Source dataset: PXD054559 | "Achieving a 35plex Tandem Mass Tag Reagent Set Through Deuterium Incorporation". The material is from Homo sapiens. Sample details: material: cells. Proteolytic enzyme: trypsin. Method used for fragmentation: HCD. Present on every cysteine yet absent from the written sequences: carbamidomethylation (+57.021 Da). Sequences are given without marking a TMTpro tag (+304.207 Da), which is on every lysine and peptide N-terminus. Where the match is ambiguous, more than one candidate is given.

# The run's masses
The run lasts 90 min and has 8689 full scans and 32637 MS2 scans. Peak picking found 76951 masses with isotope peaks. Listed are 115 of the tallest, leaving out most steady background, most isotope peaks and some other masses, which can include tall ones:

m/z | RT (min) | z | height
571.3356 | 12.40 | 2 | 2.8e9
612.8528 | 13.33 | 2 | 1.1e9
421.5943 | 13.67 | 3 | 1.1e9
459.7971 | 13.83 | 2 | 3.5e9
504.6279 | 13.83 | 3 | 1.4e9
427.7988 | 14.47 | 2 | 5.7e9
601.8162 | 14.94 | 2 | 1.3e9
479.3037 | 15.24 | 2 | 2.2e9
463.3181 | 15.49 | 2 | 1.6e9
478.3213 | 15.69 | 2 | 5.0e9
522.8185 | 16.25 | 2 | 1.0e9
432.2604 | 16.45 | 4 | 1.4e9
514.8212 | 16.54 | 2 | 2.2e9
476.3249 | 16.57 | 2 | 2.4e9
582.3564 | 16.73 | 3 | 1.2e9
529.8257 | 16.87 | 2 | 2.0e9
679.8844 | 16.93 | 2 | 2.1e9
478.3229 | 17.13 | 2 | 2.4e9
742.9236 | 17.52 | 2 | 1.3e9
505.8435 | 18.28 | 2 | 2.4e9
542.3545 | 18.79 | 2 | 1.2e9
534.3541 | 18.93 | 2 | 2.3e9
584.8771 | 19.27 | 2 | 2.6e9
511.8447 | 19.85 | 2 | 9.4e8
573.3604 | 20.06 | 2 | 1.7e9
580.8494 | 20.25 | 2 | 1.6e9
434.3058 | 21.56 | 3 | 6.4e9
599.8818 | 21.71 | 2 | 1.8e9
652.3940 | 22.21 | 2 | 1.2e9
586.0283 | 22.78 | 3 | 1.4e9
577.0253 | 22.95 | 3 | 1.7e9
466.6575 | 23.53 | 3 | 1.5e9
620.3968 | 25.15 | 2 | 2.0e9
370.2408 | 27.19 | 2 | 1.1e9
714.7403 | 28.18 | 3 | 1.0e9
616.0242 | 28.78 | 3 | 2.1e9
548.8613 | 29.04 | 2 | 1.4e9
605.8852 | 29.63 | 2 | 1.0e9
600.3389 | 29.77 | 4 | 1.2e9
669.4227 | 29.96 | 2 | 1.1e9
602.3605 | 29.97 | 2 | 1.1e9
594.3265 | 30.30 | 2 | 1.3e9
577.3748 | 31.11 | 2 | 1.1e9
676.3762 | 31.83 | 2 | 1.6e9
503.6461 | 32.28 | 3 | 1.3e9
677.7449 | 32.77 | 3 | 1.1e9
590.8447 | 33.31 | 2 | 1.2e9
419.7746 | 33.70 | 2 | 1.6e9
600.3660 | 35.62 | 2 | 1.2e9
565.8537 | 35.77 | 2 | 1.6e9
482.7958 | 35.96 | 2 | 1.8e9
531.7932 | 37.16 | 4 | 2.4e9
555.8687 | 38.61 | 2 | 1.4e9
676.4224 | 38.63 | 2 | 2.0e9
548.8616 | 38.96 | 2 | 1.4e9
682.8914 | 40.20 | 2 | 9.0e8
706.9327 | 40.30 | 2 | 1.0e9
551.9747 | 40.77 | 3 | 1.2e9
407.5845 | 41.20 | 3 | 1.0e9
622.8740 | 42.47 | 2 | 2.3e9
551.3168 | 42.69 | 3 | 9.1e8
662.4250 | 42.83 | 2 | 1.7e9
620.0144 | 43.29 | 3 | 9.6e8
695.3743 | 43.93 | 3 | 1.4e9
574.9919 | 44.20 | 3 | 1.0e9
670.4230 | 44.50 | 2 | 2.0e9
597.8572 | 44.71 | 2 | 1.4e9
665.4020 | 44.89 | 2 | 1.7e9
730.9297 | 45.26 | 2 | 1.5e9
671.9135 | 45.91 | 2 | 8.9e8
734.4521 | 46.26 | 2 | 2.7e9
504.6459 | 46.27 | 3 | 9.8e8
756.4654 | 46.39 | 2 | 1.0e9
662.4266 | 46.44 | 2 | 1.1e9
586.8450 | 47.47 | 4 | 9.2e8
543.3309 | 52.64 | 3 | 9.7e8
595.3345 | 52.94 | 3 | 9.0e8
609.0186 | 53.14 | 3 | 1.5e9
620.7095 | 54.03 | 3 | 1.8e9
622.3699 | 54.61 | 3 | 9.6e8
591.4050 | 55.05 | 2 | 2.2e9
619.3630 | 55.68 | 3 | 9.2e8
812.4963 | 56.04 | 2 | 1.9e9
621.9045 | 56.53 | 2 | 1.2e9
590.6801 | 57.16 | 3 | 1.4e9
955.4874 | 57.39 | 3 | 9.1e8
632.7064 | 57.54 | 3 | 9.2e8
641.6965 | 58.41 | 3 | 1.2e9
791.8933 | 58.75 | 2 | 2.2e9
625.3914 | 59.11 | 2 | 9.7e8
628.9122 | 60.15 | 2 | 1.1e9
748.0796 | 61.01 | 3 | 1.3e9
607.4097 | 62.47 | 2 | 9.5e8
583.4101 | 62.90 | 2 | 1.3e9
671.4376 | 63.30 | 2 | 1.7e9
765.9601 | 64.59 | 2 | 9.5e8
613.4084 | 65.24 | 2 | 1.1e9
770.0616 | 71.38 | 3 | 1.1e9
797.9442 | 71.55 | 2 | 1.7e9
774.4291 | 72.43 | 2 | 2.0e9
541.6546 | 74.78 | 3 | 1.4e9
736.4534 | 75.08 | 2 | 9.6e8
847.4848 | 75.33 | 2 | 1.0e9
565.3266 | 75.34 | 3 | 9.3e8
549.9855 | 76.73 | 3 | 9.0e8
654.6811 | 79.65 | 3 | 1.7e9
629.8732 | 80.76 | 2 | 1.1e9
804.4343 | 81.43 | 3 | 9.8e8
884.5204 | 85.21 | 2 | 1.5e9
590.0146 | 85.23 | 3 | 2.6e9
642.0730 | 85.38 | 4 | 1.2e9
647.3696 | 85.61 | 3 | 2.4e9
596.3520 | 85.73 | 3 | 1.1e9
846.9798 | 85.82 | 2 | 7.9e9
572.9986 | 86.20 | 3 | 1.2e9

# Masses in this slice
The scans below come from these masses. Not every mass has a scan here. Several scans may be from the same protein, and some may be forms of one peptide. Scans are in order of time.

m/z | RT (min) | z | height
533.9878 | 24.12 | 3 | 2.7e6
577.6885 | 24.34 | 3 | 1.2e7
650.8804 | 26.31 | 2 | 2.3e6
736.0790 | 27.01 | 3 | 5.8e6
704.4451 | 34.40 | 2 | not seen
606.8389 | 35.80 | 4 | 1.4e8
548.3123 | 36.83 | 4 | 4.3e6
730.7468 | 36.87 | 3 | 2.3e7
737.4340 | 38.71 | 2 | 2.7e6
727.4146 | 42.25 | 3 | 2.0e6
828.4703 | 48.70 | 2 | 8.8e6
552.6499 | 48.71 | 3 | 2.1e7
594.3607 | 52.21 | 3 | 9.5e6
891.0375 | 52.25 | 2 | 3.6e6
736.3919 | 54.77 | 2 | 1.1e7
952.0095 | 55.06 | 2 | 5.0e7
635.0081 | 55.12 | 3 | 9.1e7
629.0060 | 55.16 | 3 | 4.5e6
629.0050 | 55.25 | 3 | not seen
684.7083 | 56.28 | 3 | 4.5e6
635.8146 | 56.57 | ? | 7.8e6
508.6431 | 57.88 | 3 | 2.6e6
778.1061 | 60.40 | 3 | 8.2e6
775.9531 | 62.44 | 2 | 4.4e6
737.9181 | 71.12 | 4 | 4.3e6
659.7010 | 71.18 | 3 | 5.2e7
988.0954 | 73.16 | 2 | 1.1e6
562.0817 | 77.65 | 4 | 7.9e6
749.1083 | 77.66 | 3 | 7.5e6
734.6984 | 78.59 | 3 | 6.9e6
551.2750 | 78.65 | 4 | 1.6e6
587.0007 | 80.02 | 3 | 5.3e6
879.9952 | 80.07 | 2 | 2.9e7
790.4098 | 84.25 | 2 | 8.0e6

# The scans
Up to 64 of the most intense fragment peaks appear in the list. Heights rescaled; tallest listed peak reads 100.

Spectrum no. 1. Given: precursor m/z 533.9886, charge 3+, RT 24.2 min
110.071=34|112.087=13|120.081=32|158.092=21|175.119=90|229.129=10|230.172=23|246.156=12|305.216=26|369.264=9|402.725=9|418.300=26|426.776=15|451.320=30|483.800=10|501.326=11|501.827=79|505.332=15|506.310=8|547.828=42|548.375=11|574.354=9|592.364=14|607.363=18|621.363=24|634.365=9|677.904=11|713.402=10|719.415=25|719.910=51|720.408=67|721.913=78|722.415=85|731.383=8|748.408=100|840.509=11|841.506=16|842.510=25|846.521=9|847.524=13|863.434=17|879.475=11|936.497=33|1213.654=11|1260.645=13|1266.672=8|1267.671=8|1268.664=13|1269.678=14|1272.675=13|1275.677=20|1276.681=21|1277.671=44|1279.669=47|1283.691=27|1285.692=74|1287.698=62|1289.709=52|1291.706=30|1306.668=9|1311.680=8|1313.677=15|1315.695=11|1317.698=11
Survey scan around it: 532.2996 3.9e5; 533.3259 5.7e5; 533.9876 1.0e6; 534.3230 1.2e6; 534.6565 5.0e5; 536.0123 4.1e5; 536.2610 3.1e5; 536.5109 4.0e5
Identified fragments: y1 (175.12); y2 (246.16); y4 (506.31); y5 (634.37); y6 (748.41); y7 (863.43); b1 2+ (369.26); b2 2+ (426.78); b3 2+ (483.80); b4 2+ (547.83); b5 2+ (621.36); b6 2+ (677.90); y1-NH3 (158.09); y2-NH3 (229.13); y6-NH3 (731.38); Imm-R-NH3 (112.09); Imm-F (120.08); cleaved tag (305.22)
Leading candidate: KDNQFLAR
Confidence: secure, 99%
From: Nucleolar protein 14 (NOP14, P78316)

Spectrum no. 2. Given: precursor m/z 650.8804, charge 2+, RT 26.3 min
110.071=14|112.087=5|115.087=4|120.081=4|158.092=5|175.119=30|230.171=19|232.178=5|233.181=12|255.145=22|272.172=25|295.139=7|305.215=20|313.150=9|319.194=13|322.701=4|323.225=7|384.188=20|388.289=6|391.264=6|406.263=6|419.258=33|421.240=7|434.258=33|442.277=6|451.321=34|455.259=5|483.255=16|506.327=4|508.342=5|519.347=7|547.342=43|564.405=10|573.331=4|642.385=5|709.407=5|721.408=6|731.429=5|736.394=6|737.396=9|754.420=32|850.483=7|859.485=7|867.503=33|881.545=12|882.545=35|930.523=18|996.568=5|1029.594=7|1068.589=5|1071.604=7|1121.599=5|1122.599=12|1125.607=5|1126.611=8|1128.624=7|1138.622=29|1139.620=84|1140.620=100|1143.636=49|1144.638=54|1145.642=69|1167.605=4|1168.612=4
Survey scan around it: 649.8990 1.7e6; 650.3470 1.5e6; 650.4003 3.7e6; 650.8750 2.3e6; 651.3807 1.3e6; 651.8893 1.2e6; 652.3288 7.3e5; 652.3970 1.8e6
Identified fragments: y1 (175.12); y2 (272.17); y4 (442.28); y7 (754.42); y8 (867.50); b1 (434.26); b2 (547.34); b4 (731.43); b5 (859.49); b6 (930.52); b7 (1029.59); y1-NH3 (158.09); y2-NH3 (255.15); y7-NH3 (737.40); y8-NH3 (850.48); a1 (406.26); a2 (519.35); int(PSQ-H2O) (295.14); int(PSQ) (313.15); int(PSQA) (384.19); int(PSQAV) (483.26); Imm-R-NH3 (112.09); cleaved tag (305.22)
Leading candidate: EIPSQAVPR
Confidence: secure, 99%
From: Centrobin (CNTROB, Q8N137)

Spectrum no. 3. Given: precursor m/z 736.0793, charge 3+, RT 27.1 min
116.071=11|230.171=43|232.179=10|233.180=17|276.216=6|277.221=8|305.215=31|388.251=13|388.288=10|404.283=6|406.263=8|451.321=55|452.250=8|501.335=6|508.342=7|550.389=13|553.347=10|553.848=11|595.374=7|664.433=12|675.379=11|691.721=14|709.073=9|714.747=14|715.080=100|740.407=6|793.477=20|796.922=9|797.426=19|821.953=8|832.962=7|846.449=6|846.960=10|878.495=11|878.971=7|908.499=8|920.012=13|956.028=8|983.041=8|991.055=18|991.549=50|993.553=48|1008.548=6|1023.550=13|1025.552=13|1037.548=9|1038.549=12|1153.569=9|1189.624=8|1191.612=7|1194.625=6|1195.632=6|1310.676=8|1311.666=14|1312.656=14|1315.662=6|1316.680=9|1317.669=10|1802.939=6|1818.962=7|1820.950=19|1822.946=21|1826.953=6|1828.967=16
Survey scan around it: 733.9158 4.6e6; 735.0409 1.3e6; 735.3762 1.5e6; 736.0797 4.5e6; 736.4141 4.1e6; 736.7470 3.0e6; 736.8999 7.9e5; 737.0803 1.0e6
Identified fragments: y1 (451.32); y2 (550.39); y3 (664.43); y4 (793.48); y5 (908.50); y6 (1037.55); b1 (452.25); b2-CH4SO (501.34); precursor-CH4SO 3+ (714.75); cleaved tag (305.22); y6 13C (1038.55)
Leading candidate: M[+15.9949]LGKDEDENVK
Confidence: probable, 90%
From: Nucleolar protein 14 (NOP14, P78316)

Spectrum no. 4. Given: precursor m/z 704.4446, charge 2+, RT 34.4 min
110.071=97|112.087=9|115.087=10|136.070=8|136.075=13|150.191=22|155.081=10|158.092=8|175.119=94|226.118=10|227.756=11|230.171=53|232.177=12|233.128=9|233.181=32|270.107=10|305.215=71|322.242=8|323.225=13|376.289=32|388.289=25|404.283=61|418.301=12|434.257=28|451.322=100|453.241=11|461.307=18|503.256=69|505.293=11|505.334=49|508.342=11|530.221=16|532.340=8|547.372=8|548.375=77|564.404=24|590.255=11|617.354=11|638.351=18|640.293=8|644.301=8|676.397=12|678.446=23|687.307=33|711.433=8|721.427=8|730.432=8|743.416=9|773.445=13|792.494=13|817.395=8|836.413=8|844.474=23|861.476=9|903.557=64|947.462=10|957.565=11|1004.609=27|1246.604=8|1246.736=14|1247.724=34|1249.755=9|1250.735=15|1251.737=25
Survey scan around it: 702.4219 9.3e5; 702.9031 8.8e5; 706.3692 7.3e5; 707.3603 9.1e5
Identified fragments: y1 (451.32); y2 (564.40); y3 (678.45); y5 (903.56); y6 (1004.61); b1 (404.28); b2 (505.33); b4 (730.43); b5 (844.47); b6 (957.57); y2-NH3 (547.37); a1 (376.29); cleaved tag (305.22)
Leading candidate: VTPQNLK
Confidence: probable, 95%
From: Ribosomal protein uL30-like (RPL7L1, Q6DKI1)

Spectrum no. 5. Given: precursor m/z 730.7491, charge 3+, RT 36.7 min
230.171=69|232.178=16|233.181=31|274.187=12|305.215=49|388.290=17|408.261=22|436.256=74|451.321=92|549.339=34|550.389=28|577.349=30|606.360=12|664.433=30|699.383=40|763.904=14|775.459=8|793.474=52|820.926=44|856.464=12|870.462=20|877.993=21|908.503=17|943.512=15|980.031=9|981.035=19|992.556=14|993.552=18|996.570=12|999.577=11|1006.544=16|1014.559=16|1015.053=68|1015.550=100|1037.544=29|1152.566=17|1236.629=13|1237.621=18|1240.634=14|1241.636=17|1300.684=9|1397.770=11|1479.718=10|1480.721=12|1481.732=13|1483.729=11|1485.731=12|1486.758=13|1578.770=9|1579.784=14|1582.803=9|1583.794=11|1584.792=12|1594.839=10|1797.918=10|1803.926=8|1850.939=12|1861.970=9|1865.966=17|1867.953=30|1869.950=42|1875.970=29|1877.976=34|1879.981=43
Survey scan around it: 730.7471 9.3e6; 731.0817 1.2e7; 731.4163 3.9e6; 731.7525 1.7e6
Against scan 3, the neutral mass is about 15.99 Da lighter. The peaks in common include that scan's y1, y2, y3, y4, y5 and y6. Moved by the same mass: scan 3's b1 to 436.26.
Identified fragments: y1 (451.32); y2 (550.39); y3 (664.43); y4 (793.47); y5 (908.50); y6 (1037.54); y7 (1152.57); y10 2+ (877.99); b1 (436.26); b2 (549.34); b3 (606.36); b5 2+ (577.35); b7 (1397.77); b7 2+ (699.38); b8 2+ (763.90); b9 2+ (820.93); b10 2+ (870.46); y4-H2O (775.46); a1 (408.26); cleaved tag (305.22)
Leading candidate: MLGKDEDENVK
Confidence: secure, 99%
From: Nucleolar protein 14 (NOP14, P78316)

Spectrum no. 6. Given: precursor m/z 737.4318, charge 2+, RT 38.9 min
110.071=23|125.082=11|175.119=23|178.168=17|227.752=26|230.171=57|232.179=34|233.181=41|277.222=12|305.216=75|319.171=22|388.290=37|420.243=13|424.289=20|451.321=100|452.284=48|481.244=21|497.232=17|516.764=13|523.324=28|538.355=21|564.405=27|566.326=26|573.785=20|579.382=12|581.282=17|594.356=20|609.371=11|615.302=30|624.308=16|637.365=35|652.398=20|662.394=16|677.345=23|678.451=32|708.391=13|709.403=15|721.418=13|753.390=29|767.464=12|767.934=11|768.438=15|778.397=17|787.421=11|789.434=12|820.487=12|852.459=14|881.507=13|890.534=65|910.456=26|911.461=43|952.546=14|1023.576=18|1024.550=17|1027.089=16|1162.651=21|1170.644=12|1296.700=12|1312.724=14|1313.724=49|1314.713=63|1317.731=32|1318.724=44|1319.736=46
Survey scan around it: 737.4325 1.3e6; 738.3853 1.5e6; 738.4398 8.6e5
Identified fragments: y1 (451.32); y2 (564.41); b1 (452.28); b2 (523.32); b3 (594.36); b4 (708.39); b6 (910.46); y3-NH3 (662.39); b5-NH3 (778.40); a1 (424.29); cleaved tag (305.22)
Leading candidate: FAANSDLK
Confidence: secure, 98%
From: ADP-dependent glucokinase (ADPGK, Q9BRR6)

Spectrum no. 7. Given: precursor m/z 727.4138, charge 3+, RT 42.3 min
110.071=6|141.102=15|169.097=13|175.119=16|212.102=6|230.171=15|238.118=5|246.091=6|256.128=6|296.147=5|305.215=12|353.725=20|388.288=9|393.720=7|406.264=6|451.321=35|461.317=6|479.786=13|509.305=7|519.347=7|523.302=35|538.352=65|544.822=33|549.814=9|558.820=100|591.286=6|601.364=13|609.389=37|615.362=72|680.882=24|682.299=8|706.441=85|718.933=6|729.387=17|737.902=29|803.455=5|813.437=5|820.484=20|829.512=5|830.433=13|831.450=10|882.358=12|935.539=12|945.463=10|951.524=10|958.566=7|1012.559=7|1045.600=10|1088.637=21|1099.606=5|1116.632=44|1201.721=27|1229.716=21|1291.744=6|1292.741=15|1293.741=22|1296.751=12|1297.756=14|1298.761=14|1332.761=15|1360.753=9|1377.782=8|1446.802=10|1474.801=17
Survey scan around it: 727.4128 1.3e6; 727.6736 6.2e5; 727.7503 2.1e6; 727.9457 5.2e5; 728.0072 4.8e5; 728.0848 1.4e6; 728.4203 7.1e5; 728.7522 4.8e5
Identified fragments: y1 (451.32); y2 (538.35); y3 (609.39); y4 (706.44); y4 2+ (353.73); y5 (820.48); y6 (951.52); b1 (461.32); b6 (958.57); b6 2+ (479.79); b7 (1045.60); b7 2+ (523.30); b8 (1116.63); b8 2+ (558.82); b9 (1229.72); b9 2+ (615.36); b10 (1360.75); b10 2+ (680.88); b11 (1474.80); b11 2+ (737.90); y5-NH3 (803.46); b8-NH3 (1099.61); b8-H2O 2+ (549.81); b11-NH3 2+ (729.39); b13-NH3 2+ (813.44); a8 (1088.64); a9 (1201.72); a10 (1332.76); a11 (1446.80); int(PA-CO) (141.10); int(PA) (169.10); int(NP) (212.10); int(PAS-H2O) (238.12); int(MN) (246.09); int(PAS) (256.13); cleaved tag (305.22)
Leading candidate: RPISAESAIMNPASK
Confidence: secure, 99%
From: Clathrin heavy chain 2 (CLTCL1, P53675)

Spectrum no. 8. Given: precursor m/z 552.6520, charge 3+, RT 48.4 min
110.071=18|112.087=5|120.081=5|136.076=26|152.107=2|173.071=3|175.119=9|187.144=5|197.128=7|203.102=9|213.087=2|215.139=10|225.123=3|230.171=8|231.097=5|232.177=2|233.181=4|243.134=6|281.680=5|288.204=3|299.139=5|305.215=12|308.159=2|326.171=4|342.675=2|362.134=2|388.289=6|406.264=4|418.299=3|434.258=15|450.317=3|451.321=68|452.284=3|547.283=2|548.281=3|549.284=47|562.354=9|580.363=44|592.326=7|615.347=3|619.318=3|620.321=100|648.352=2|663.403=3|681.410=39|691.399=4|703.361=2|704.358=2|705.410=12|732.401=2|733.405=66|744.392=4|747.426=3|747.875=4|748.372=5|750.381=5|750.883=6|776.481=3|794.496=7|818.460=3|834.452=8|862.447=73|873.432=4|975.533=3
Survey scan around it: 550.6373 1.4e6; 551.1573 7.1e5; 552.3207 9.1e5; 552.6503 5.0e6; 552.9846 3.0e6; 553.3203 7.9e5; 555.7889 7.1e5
Identified fragments: y1 (451.32); y2 (580.36); y3 (681.41); y4 (794.50); b1 (434.26); b2 (549.28); b3 (620.32); b4 (733.41); b5 (862.45); b6 (975.53); y2-H2O (562.35); y2-H2O 2+ (281.68); y3-H2O (663.40); y4-H2O (776.48); a1 (406.26); a3 (592.33); a4 (705.41); a5 (834.45); int(LT-CO) (187.14); int(LT-H2O) (197.13); int(TE-CO) (203.10); int(TE-H2O) (213.09); int(LT) (215.14); int(LE-H2O) (225.12); int(TE) (231.10); int(LE) (243.13); cleaved tag (305.22)
Leading candidate: EDALELTEK
Confidence: secure, 99%
From: Nucleolar protein 14 (NOP14, P78316)

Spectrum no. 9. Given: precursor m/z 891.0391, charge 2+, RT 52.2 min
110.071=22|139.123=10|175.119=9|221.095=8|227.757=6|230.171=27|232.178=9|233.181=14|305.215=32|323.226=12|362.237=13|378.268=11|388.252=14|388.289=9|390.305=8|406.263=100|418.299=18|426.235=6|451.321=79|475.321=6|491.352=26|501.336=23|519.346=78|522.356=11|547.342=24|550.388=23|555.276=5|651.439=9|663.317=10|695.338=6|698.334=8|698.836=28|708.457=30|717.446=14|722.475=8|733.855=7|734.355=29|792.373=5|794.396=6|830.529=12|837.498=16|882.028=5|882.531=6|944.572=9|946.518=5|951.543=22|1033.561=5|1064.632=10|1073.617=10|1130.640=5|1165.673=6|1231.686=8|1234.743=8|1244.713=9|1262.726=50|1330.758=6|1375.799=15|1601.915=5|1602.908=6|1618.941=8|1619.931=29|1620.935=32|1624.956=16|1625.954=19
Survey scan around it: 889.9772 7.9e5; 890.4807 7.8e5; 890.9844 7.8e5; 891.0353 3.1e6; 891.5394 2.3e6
Identified fragments: y1 (451.32); y2 (550.39); y3 (651.44); y4 (708.46); y5 (837.50); y6 (951.54); y7 (1064.63); y8 (1165.67); y9 (1262.73); y10 (1375.80); b1 (406.26); b2 (519.35); b4 (717.45); b5 (830.53); b6 (944.57); b7 (1073.62); b8 (1130.64); b9 (1231.69); b10 (1330.76); y9-H2O (1244.71); b2-H2O (501.34); a1 (378.27); a2 (491.35); precursor-H2O 2+ (882.03); precursor-NH3 2+ (882.53); int(PTLN) (426.24); int(PTLNE) (555.28); cleaved tag (305.22)
Leading candidate: TIPTLNEGTVK
Confidence: secure, 99%
From: E3 ISG15--protein ligase HERC5 (HERC5, Q9UII4)

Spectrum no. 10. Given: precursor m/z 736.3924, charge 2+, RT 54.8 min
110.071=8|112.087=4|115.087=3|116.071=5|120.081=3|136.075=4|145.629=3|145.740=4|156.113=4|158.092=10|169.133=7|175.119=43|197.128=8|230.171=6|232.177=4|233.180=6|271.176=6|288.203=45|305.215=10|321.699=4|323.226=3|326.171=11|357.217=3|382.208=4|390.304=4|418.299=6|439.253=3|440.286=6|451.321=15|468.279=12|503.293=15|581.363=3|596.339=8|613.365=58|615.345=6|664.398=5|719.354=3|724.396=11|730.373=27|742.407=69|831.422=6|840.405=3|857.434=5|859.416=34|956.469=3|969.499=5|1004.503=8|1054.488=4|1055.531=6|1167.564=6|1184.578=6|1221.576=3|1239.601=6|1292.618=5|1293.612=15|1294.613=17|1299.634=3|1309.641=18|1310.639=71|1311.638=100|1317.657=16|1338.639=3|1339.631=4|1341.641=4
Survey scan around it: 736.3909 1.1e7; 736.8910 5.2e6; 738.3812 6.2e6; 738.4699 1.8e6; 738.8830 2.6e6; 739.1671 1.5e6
Identified fragments: nothing assigned
Leading candidate: unidentified

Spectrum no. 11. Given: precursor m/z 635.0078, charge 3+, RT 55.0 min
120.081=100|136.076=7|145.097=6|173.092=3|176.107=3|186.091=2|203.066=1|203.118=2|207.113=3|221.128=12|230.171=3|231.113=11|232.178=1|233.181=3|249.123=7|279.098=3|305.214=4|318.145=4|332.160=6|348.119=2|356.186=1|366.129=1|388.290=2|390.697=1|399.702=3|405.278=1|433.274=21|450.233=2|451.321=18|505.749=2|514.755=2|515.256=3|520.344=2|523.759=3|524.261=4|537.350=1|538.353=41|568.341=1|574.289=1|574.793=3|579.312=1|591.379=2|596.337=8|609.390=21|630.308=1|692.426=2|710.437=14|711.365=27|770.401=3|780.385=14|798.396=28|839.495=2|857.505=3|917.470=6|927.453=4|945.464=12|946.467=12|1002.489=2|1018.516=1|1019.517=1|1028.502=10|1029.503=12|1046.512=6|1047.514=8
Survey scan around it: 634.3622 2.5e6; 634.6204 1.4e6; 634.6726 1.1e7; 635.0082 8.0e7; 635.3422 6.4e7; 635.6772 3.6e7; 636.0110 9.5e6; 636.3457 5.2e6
Identified fragments: y1 (451.32); y2 (538.35); y3 (609.39); y4 (710.44); y5 (857.51); b1 (433.27); b2 (596.34); b3 (711.37); b4 (798.40); b5 (945.46); b6 (1046.51); y2-H2O (520.34); y3-H2O (591.38); y4-H2O (692.43); y5-H2O (839.50); b2-NH3 (579.31); b4-H2O (780.39); b5-H2O (927.45); b6-H2O (1028.50); a1 (405.28); a2 (568.34); a4 (770.40); a5 (917.47); a6 (1018.52); int(TA-CO) (145.10); int(TA) (173.09); int(DS) (203.07); int(FT-CO) (221.13); int(FT-H2O) (231.11); int(FT) (249.12); int(YD) (279.10); int(YDS-H2O) (348.12); int(YDS) (366.13); Imm-F (120.08); Imm-Y (136.08); cleaved tag (305.21); b5 13C (946.47); a6 13C (1019.52); b6-H2O 13C (1029.50); b6 13C (1047.51)
Leading candidate: QYDSFTFTASK
Confidence: secure, 99%
From: Transmembrane emp24 domain-containing protein 7 (TMED7, Q9Y3B3) (or a close relative)

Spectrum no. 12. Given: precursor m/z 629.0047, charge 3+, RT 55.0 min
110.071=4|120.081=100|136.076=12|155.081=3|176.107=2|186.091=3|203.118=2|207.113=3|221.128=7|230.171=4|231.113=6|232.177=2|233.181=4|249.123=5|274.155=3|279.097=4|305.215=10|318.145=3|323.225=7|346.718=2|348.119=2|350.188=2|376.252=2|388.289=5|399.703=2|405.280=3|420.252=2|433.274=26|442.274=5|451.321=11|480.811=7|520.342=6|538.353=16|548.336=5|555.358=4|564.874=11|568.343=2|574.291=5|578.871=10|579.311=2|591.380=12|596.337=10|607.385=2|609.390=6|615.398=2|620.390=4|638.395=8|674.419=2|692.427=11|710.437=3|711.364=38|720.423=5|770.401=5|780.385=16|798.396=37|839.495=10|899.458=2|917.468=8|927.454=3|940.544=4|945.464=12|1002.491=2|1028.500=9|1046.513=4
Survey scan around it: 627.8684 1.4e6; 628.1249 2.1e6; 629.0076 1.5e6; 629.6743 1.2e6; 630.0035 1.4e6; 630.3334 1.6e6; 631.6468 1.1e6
Identified fragments: nothing assigned
Leading candidate: no confident match

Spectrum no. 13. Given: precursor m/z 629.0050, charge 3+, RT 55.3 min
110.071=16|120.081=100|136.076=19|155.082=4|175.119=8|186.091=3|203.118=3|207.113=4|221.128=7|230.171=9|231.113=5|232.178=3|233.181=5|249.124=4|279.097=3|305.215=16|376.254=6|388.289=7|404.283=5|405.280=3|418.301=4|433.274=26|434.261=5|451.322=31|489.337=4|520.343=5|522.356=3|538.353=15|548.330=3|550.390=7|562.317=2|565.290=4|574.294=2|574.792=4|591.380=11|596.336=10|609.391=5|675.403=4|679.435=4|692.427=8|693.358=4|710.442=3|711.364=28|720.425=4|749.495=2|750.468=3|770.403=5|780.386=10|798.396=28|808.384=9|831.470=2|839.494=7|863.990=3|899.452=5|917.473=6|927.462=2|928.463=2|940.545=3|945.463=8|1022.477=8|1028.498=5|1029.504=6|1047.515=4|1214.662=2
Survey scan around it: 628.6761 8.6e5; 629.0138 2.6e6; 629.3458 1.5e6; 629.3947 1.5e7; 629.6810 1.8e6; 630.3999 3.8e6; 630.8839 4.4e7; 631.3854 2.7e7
Identified fragments: nothing assigned
Leading candidate: no confident match

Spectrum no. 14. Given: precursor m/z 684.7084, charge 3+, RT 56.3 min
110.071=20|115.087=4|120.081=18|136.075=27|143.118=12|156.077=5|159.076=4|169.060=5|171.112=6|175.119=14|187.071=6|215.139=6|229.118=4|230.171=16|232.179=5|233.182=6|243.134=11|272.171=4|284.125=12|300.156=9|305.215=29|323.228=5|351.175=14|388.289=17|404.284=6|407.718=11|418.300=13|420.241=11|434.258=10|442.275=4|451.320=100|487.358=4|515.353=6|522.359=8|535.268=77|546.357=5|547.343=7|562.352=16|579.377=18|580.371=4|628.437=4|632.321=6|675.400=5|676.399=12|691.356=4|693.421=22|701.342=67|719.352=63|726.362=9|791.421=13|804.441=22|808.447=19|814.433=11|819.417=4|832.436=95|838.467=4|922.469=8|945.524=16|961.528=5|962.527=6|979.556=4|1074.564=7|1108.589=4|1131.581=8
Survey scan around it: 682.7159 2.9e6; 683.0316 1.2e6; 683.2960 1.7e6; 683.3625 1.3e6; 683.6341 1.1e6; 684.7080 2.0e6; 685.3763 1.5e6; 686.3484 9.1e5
Identified fragments: y1 (451.32); y2 (579.38); y3 (693.42); y4 (808.45); b1 (420.24); b2 (535.27); b3 (632.32); b4 (719.35); b5 (832.44); b6 (945.52); b7 (1074.56); b8 (1131.58); y2-NH3 (562.35); y3-NH3 (676.40); y4-NH3 (791.42); y6-NH3 (961.53); b4-H2O (701.34); b5-H2O (814.43); a4 (691.36); a5 (804.44); int(GL-CO) (143.12); int(EG-CO) (159.08); int(EG-H2O) (169.06); int(GL) (171.11); int(EG) (187.07); int(IE-CO) (215.14); int(LD) (229.12); int(IE) (243.13); int(IEG) (300.16); cleaved tag (305.22)
Leading candidate: DDPSLIEGLDNQK
Confidence: secure, 99%
From: E3 ISG15--protein ligase HERC5 (HERC5, Q9UII4)

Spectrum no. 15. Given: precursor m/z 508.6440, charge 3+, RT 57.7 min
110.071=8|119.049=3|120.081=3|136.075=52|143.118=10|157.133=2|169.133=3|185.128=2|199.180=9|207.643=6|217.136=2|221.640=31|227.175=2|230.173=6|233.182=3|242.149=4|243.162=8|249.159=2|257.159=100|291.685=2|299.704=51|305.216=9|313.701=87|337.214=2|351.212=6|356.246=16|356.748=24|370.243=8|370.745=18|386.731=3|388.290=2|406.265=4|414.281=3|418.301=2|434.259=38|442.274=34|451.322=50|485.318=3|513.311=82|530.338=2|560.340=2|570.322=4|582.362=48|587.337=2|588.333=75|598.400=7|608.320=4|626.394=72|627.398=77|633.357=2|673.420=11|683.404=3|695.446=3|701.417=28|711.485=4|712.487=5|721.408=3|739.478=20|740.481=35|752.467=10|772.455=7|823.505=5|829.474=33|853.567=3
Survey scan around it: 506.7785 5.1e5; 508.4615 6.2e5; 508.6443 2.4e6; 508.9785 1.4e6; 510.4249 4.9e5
Identified fragments: y1 (451.32); y2 (582.36); y2 2+ (291.69); y3 (695.45); y4 (752.47); y5 (823.51); b1 (434.26); b3 (588.33); b4 (701.42); b5 (772.46); b6 (829.47); b3-H2O (570.32); b4-H2O (683.40); a1 (406.27); a3 (560.34); a4 (673.42); int(GIA) (242.15); cleaved tag (305.22)
Leading candidate: EPGIAGLMK
Confidence: secure, 99%
From: Thymocyte nuclear protein 1 (THYN1, Q9P016)

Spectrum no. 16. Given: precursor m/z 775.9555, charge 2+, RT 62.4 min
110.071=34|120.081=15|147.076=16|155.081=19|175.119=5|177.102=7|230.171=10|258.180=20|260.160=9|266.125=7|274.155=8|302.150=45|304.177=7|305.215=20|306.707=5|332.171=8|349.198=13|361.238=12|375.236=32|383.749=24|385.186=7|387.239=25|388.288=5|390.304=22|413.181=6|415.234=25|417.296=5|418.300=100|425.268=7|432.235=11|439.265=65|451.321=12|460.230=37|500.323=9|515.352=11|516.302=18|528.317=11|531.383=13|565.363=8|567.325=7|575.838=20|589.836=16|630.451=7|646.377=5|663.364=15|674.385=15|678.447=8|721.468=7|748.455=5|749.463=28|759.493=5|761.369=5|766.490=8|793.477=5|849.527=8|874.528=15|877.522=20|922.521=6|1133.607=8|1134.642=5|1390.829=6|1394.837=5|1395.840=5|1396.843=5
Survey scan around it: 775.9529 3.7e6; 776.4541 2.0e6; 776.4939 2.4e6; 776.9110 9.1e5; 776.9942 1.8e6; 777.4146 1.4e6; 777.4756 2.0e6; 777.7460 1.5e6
Identified fragments: y1 (147.08); y2 (260.16); y6 (674.39); y10 (1133.61); b1 (418.30); b2 (515.35); b4 (749.46); b5 (877.52); b5 2+ (439.27); b7 2+ (516.30); b8 2+ (589.84); b9 2+ (646.38); a1 (390.30); a4 (721.47); a5 (849.53); int(PG) (155.08); int(HQ) (266.13); int(PGF) (302.15); int(PPH) (332.17); int(PGFI) (415.23); int(PPHQ) (460.23); int(PGFIL) (528.32); Imm-H (110.07); Imm-F (120.08); cleaved tag (305.22)
Leading candidate: LPPHQPGFILQ
Confidence: secure, 99%
From: Vacuolar protein sorting-associated protein 37B (VPS37B, Q9H9H4)

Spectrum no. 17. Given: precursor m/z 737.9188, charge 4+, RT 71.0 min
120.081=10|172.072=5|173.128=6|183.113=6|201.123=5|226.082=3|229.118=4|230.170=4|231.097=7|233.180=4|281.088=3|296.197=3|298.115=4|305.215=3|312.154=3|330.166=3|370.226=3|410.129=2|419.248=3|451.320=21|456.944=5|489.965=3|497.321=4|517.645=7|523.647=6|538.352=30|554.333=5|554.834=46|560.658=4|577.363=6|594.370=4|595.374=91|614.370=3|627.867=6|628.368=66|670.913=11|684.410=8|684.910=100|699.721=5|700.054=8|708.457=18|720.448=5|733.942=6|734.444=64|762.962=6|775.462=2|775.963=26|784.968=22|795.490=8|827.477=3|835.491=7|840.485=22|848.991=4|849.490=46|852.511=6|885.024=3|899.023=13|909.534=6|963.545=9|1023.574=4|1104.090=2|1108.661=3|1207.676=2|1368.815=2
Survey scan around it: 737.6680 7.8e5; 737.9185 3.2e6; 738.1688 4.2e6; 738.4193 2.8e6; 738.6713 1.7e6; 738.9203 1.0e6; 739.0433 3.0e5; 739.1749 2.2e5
Identified fragments: y1 (451.32); y2 (538.35); y3 (595.37); y4 (708.46); y5 (795.49); y6 (852.51); y7 (909.53); y8 (1023.57); b4 2+ (497.32); b5 (1108.66); b5 2+ (554.83); b6 2+ (628.37); b7 (1368.82); b7 2+ (684.91); b8 2+ (734.44); b9 2+ (784.97); b10 2+ (849.49); b11 2+ (899.02); b12 2+ (963.55); y3-H2O (577.36); y6-NH3 (835.49); b9-H2O 2+ (775.96); b10-H2O 2+ (840.49); int(NG) (172.07); int(VT-CO) (173.13); int(VT-H2O) (183.11); int(VT) (201.12); int(EV) (229.12); int(TE) (231.10); int(VTE-H2O) (312.15); int(VTE) (330.17); Imm-F (120.08); cleaved tag (305.22)
Leading candidate: QKGADFLVTEVENGGSLGSK
Confidence: secure, 99%
From: Pyruvate kinase PKM (PKM, P14618)

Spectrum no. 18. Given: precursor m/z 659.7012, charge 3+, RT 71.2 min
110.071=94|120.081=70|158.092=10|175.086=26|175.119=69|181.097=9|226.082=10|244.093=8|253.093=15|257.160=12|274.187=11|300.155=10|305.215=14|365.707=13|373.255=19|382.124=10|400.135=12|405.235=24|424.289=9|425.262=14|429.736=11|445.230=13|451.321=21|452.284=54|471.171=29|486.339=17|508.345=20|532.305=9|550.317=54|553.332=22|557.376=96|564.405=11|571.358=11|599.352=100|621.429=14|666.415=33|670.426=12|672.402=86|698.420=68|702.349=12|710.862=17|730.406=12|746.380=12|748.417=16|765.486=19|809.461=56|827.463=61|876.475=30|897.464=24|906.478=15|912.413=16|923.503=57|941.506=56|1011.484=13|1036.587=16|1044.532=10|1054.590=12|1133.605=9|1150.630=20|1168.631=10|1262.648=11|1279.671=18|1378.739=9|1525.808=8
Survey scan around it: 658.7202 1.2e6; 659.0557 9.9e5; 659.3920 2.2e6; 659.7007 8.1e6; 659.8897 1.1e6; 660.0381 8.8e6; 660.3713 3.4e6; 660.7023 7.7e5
Identified fragments: y1 (175.12); y2 (274.19); y3 (373.26); y4 (486.34); y5 (557.38); y6 (672.40); y7 (809.46); y7 2+ (405.24); y8 (923.50); y9 (1036.59); y10 (1150.63); y11 (1279.67); y12 (1378.74); y13 (1525.81); b1 (452.28); b2 (599.35); b3 (698.42); b4 (827.46); b5 (941.51); b6 (1054.59); b7 (1168.63); b9 2+ (710.86); b10 2+ (746.38); y1-NH3 (158.09); y2-NH3 (257.16); y8-NH3 (906.48); y10-NH3 (1133.61); y11-NH3 (1262.65); b9-NH3 2+ (702.35); a1 (424.29); a2 (571.36); a3 (670.43); int(EN-H2O) (226.08); int(EN) (244.09); int(HD) (253.09); int(DAI) (300.16); Imm-H (110.07); Imm-F (120.08); cleaved tag (305.22)
Leading candidate: FFVENLNHDAIVVR
Confidence: secure, 99%
From: Proteasome activator complex subunit 4 (PSME4, Q14997)

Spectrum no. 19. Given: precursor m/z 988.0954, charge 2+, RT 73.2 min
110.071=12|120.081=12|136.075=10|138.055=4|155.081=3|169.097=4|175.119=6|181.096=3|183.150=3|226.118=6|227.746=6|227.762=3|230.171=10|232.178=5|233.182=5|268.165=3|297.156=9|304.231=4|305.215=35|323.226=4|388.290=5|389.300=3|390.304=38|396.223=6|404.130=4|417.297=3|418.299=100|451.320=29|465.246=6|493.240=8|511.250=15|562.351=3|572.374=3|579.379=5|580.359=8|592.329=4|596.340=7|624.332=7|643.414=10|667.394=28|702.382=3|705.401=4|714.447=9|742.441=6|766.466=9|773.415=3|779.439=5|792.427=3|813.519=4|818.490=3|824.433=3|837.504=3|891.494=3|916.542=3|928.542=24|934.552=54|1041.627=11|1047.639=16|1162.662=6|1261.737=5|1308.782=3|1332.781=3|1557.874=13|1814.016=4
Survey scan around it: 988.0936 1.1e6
Identified fragments: y1 (451.32); y2 (580.36); y3 (667.39); y4 (766.47); y5 (837.50); y6 (934.55); y7 (1047.64); y8 (1162.66); y9 (1261.74); y10 (1332.78); y13 (1557.87); y13 2+ (779.44); b1 (418.30); b3 (572.37); b4 (643.41); b5 (714.45); b6 (813.52); b7 (928.54); b8 (1041.63); b11 (1308.78); y2-H2O (562.35); y6-H2O (916.54); a1 (390.30); int(PG) (155.08); int(PA) (169.10); int(PGA) (226.12); int(PAV) (268.17); int(PGAA) (297.16); int(PGAAV) (396.22); int(PGAAVD) (511.25); cleaved tag (305.22)
Leading candidate: LPGAAVDLPAVSEK
Confidence: secure, 99%
From: Pyruvate kinase PKM (PKM, P14618)

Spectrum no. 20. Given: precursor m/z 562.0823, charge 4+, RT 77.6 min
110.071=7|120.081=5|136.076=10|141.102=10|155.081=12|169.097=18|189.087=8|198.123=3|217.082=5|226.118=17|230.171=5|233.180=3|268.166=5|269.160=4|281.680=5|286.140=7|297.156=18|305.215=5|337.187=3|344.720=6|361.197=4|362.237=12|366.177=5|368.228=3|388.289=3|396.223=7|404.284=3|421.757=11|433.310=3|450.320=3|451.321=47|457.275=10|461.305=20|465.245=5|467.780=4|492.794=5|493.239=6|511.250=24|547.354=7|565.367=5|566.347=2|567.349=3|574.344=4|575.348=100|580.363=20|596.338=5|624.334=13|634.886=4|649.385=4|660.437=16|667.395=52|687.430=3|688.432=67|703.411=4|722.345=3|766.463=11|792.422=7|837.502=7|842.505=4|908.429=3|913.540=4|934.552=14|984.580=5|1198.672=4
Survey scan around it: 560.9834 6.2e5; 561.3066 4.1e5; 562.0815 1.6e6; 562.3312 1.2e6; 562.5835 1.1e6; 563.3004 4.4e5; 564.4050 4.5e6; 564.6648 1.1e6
Against scan 19, the neutral mass is about 270.12 Da heavier. The peaks in common include that scan's y1, y2, y3, y4, y5 and y6. Moved by the same mass: scan 19's b1 to 688.43 (b4 here), b3 to 842.51 (b6 here), b4 to 913.54 (b7 here), b5 to 984.58 (b8 here), b7 to 1198.67 (b10 here).
Identified fragments: y1 (451.32); y2 (580.36); y3 (667.40); y4 (766.46); y5 (837.50); y6 (934.55); y6 2+ (467.78); b1 (362.24); b2 (461.31); b3 (575.35); b4 (688.43); b6 (842.51); b7 (913.54); b8 (984.58); b10 (1198.67); y2-H2O 2+ (281.68); y3-H2O (649.39); a2 (433.31); a3 (547.35); a4 (660.44); int(PA-CO) (141.10); int(PG) (155.08); int(PA) (169.10); int(SE-CO) (189.09); int(SE) (217.08); int(PGA) (226.12); int(LPG) (268.17); int(AVD) (286.14); int(PGAA) (297.16); int(PGAAV) (396.22); int(PGAAVD) (511.25); cleaved tag (305.22)
Leading candidate: GVNLPGAAVDLPAVSEK
Confidence: secure, 99%
From: Pyruvate kinase PKM (PKM, P14618)

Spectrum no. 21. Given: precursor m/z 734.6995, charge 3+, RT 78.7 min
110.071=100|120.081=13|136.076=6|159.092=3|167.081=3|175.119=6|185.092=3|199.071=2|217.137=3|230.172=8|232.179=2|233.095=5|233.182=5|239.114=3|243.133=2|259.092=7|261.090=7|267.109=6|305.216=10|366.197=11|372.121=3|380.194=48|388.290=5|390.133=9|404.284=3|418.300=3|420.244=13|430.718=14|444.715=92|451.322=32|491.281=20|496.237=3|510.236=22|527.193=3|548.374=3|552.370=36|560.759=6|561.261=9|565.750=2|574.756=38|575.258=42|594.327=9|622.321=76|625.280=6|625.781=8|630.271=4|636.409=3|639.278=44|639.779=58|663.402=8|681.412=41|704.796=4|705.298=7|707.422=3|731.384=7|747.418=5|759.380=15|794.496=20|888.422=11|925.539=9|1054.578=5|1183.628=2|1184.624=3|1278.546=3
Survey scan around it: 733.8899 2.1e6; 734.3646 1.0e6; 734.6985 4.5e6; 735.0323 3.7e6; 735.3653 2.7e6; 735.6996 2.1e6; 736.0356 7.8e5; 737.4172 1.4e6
Identified fragments: y1 (451.32); y2 (552.37); y3 (681.41); y4 (794.50); y5 (925.54); y6 (1054.58); y7 (1183.63); b1 (420.24); b2 (491.28); b3 (622.32); b4 (759.38); b4 2+ (380.19); b5 (888.42); b5 2+ (444.72); b6 2+ (510.24); b7 2+ (574.76); b8 2+ (639.28); b9 2+ (704.80); y3-H2O (663.40); b7-H2O 2+ (565.75); b8-H2O 2+ (630.27); a3 (594.33); a4 (731.38); int(EM-CO) (233.10); int(HE-CO) (239.11); int(IE) (243.13); int(EE) (259.09); int(EM) (261.09); int(HE) (267.11); int(EME-H2O) (372.12); int(EME) (390.13); int(HEME) (527.19); Imm-H (110.07); cleaved tag (305.22); b7 2+ 13C (575.26); b8 2+ 13C (639.78); y7 13C (1184.62)
Leading candidate: DAMHEMEEMIETK
Confidence: secure, 99%
From: Nucleolar protein 14 (NOP14, P78316)

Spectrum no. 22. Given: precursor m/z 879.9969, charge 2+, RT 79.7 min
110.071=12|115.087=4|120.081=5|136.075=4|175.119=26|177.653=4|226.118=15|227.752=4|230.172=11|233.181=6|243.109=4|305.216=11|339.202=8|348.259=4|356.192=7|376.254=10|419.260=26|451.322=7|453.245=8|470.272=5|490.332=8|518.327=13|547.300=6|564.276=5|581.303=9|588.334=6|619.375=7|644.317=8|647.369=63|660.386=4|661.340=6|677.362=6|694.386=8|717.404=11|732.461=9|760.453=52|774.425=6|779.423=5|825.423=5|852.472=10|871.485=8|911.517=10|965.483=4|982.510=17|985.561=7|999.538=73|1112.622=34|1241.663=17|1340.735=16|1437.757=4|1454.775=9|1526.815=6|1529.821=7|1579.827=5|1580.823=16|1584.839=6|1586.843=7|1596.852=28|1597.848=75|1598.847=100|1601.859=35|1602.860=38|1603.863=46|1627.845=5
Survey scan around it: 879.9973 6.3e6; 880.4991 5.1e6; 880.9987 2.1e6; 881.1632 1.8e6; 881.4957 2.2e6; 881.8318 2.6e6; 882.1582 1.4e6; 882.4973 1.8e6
Identified fragments: y1 (175.12); y4 (547.30); y5 (661.34); y6 (774.43); y8 (999.54); y9 (1112.62); y10 (1241.66); b1 (419.26); b2 (518.33); b3 (647.37); b4 (760.45); b6 (985.56); b9 (1340.74); y5-NH3 (644.32); y8-NH3 (982.51); a2 (490.33); a3 (619.38); a4 (732.46); precursor-NH3 2+ (871.49); int(IPQ) (339.20); int(QLN) (356.19); int(PQLN) (453.25); int(PQLNQ) (581.30); int(PQLNQL) (694.39); cleaved tag (305.22)
Leading candidate: NVEIPQLNQLMR
Confidence: secure, 99%
From: MMS19 nucleotide excision repair protein homolog (MMS19, Q96T76)

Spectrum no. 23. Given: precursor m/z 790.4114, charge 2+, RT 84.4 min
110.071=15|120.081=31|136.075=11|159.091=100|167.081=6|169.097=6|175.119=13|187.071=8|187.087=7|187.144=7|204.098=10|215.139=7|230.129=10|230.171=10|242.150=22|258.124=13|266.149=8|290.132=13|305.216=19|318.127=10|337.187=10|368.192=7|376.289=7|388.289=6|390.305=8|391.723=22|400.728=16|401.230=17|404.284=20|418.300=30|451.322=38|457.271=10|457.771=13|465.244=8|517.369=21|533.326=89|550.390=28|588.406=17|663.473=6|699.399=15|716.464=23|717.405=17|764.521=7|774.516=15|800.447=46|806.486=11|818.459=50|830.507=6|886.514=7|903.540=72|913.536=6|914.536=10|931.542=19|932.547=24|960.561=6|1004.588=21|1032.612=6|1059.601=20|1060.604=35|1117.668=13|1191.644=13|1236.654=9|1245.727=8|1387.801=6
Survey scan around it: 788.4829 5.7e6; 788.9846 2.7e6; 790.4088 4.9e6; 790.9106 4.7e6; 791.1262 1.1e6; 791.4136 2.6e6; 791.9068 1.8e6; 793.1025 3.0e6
Identified fragments: y2 (204.10); b1 (418.30); b2 (533.33); b4 (717.41); b5 (818.46); b6 (931.54); b7 (1059.60); y2-NH3 (187.07); b4-H2O (699.40); b5-H2O (800.45); b6-H2O (913.54); a1 (390.31); Imm-W (159.09); cleaved tag (305.22)
Leading candidate: IDPSTLQMWAN
Confidence: secure, 99%
From: UDP-N-acetylglucosamine--peptide N-acetylglucosaminyltransferase 110 kDa subunit (OGT, O15294)

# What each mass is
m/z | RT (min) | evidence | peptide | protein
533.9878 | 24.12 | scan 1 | KDNQFLAR | NOP14
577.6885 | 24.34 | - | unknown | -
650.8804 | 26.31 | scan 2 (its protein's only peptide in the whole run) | EIPSQAVPR | CNTROB (rests on one peptide)
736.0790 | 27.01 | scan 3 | M[+15.9949]LGKDEDENVK | NOP14
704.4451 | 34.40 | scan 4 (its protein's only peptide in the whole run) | VTPQNLK | RPL7L1 (rests on one peptide)
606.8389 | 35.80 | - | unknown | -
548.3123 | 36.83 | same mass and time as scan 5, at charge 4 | MLGKDEDENVK | NOP14
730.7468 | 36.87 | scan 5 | MLGKDEDENVK | NOP14
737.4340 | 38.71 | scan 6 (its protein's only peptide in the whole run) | FAANSDLK | ADPGK (rests on one peptide)
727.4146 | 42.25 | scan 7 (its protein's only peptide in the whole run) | RPISAESAIMNPASK | CLTCL1 (rests on one peptide)
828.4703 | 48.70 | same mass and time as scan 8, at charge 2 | EDALELTEK | NOP14
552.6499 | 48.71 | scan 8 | EDALELTEK | NOP14
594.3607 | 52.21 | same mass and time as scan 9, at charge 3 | TIPTLNEGTVK | HERC5
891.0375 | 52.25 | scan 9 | TIPTLNEGTVK | HERC5
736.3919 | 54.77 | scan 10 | unknown | -
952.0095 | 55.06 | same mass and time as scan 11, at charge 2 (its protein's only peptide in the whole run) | QYDSFTFTASK | TMED7 (or a close relative) (rests on one peptide)
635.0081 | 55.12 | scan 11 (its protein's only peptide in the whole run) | QYDSFTFTASK | TMED7 (or a close relative) (rests on one peptide)
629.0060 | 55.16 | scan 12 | unknown | -
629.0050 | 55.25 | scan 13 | unknown | -
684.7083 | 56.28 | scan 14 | DDPSLIEGLDNQK | HERC5
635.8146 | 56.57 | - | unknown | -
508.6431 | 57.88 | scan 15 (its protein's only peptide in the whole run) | EPGIAGLMK | THYN1 (rests on one peptide)
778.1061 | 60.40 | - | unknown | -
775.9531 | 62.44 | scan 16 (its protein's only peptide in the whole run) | LPPHQPGFILQ | VPS37B (rests on one peptide)
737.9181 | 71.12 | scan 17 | QKGADFLVTEVENGGSLGSK | PKM
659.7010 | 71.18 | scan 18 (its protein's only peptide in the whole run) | FFVENLNHDAIVVR | PSME4 (rests on one peptide)
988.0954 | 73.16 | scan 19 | LPGAAVDLPAVSEK | PKM
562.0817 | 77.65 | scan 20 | GVNLPGAAVDLPAVSEK | PKM
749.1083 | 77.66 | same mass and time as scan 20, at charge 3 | GVNLPGAAVDLPAVSEK | PKM
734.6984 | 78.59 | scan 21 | DAMHEMEEMIETK | NOP14
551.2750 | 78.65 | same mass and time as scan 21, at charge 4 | DAMHEMEEMIETK | NOP14
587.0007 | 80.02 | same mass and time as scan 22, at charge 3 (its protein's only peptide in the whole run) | NVEIPQLNQLMR | MMS19 (rests on one peptide)
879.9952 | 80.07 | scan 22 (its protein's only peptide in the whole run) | NVEIPQLNQLMR | MMS19 (rests on one peptide)
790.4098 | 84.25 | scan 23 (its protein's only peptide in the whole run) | IDPSTLQMWAN | OGT (rests on one peptide)

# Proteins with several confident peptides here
- Scans 1, 3, 5, 8 and 21: 4 peptides of Nucleolar protein 14 (NOP14, P78316). These scans cover residues 212-220, 297-307, 523-535 and 809-816 of its 857 residues.
- Scans 9 and 14: 2 peptides of E3 ISG15--protein ligase HERC5 (HERC5, Q9UII4). These scans cover residues 232-244 and 387-397 of its 1024 residues.
- Scans 17, 19 and 20: 3 peptides of Pyruvate kinase PKM (PKM, P14618). These scans cover residues 187-206 and 208-224 of its 531 residues.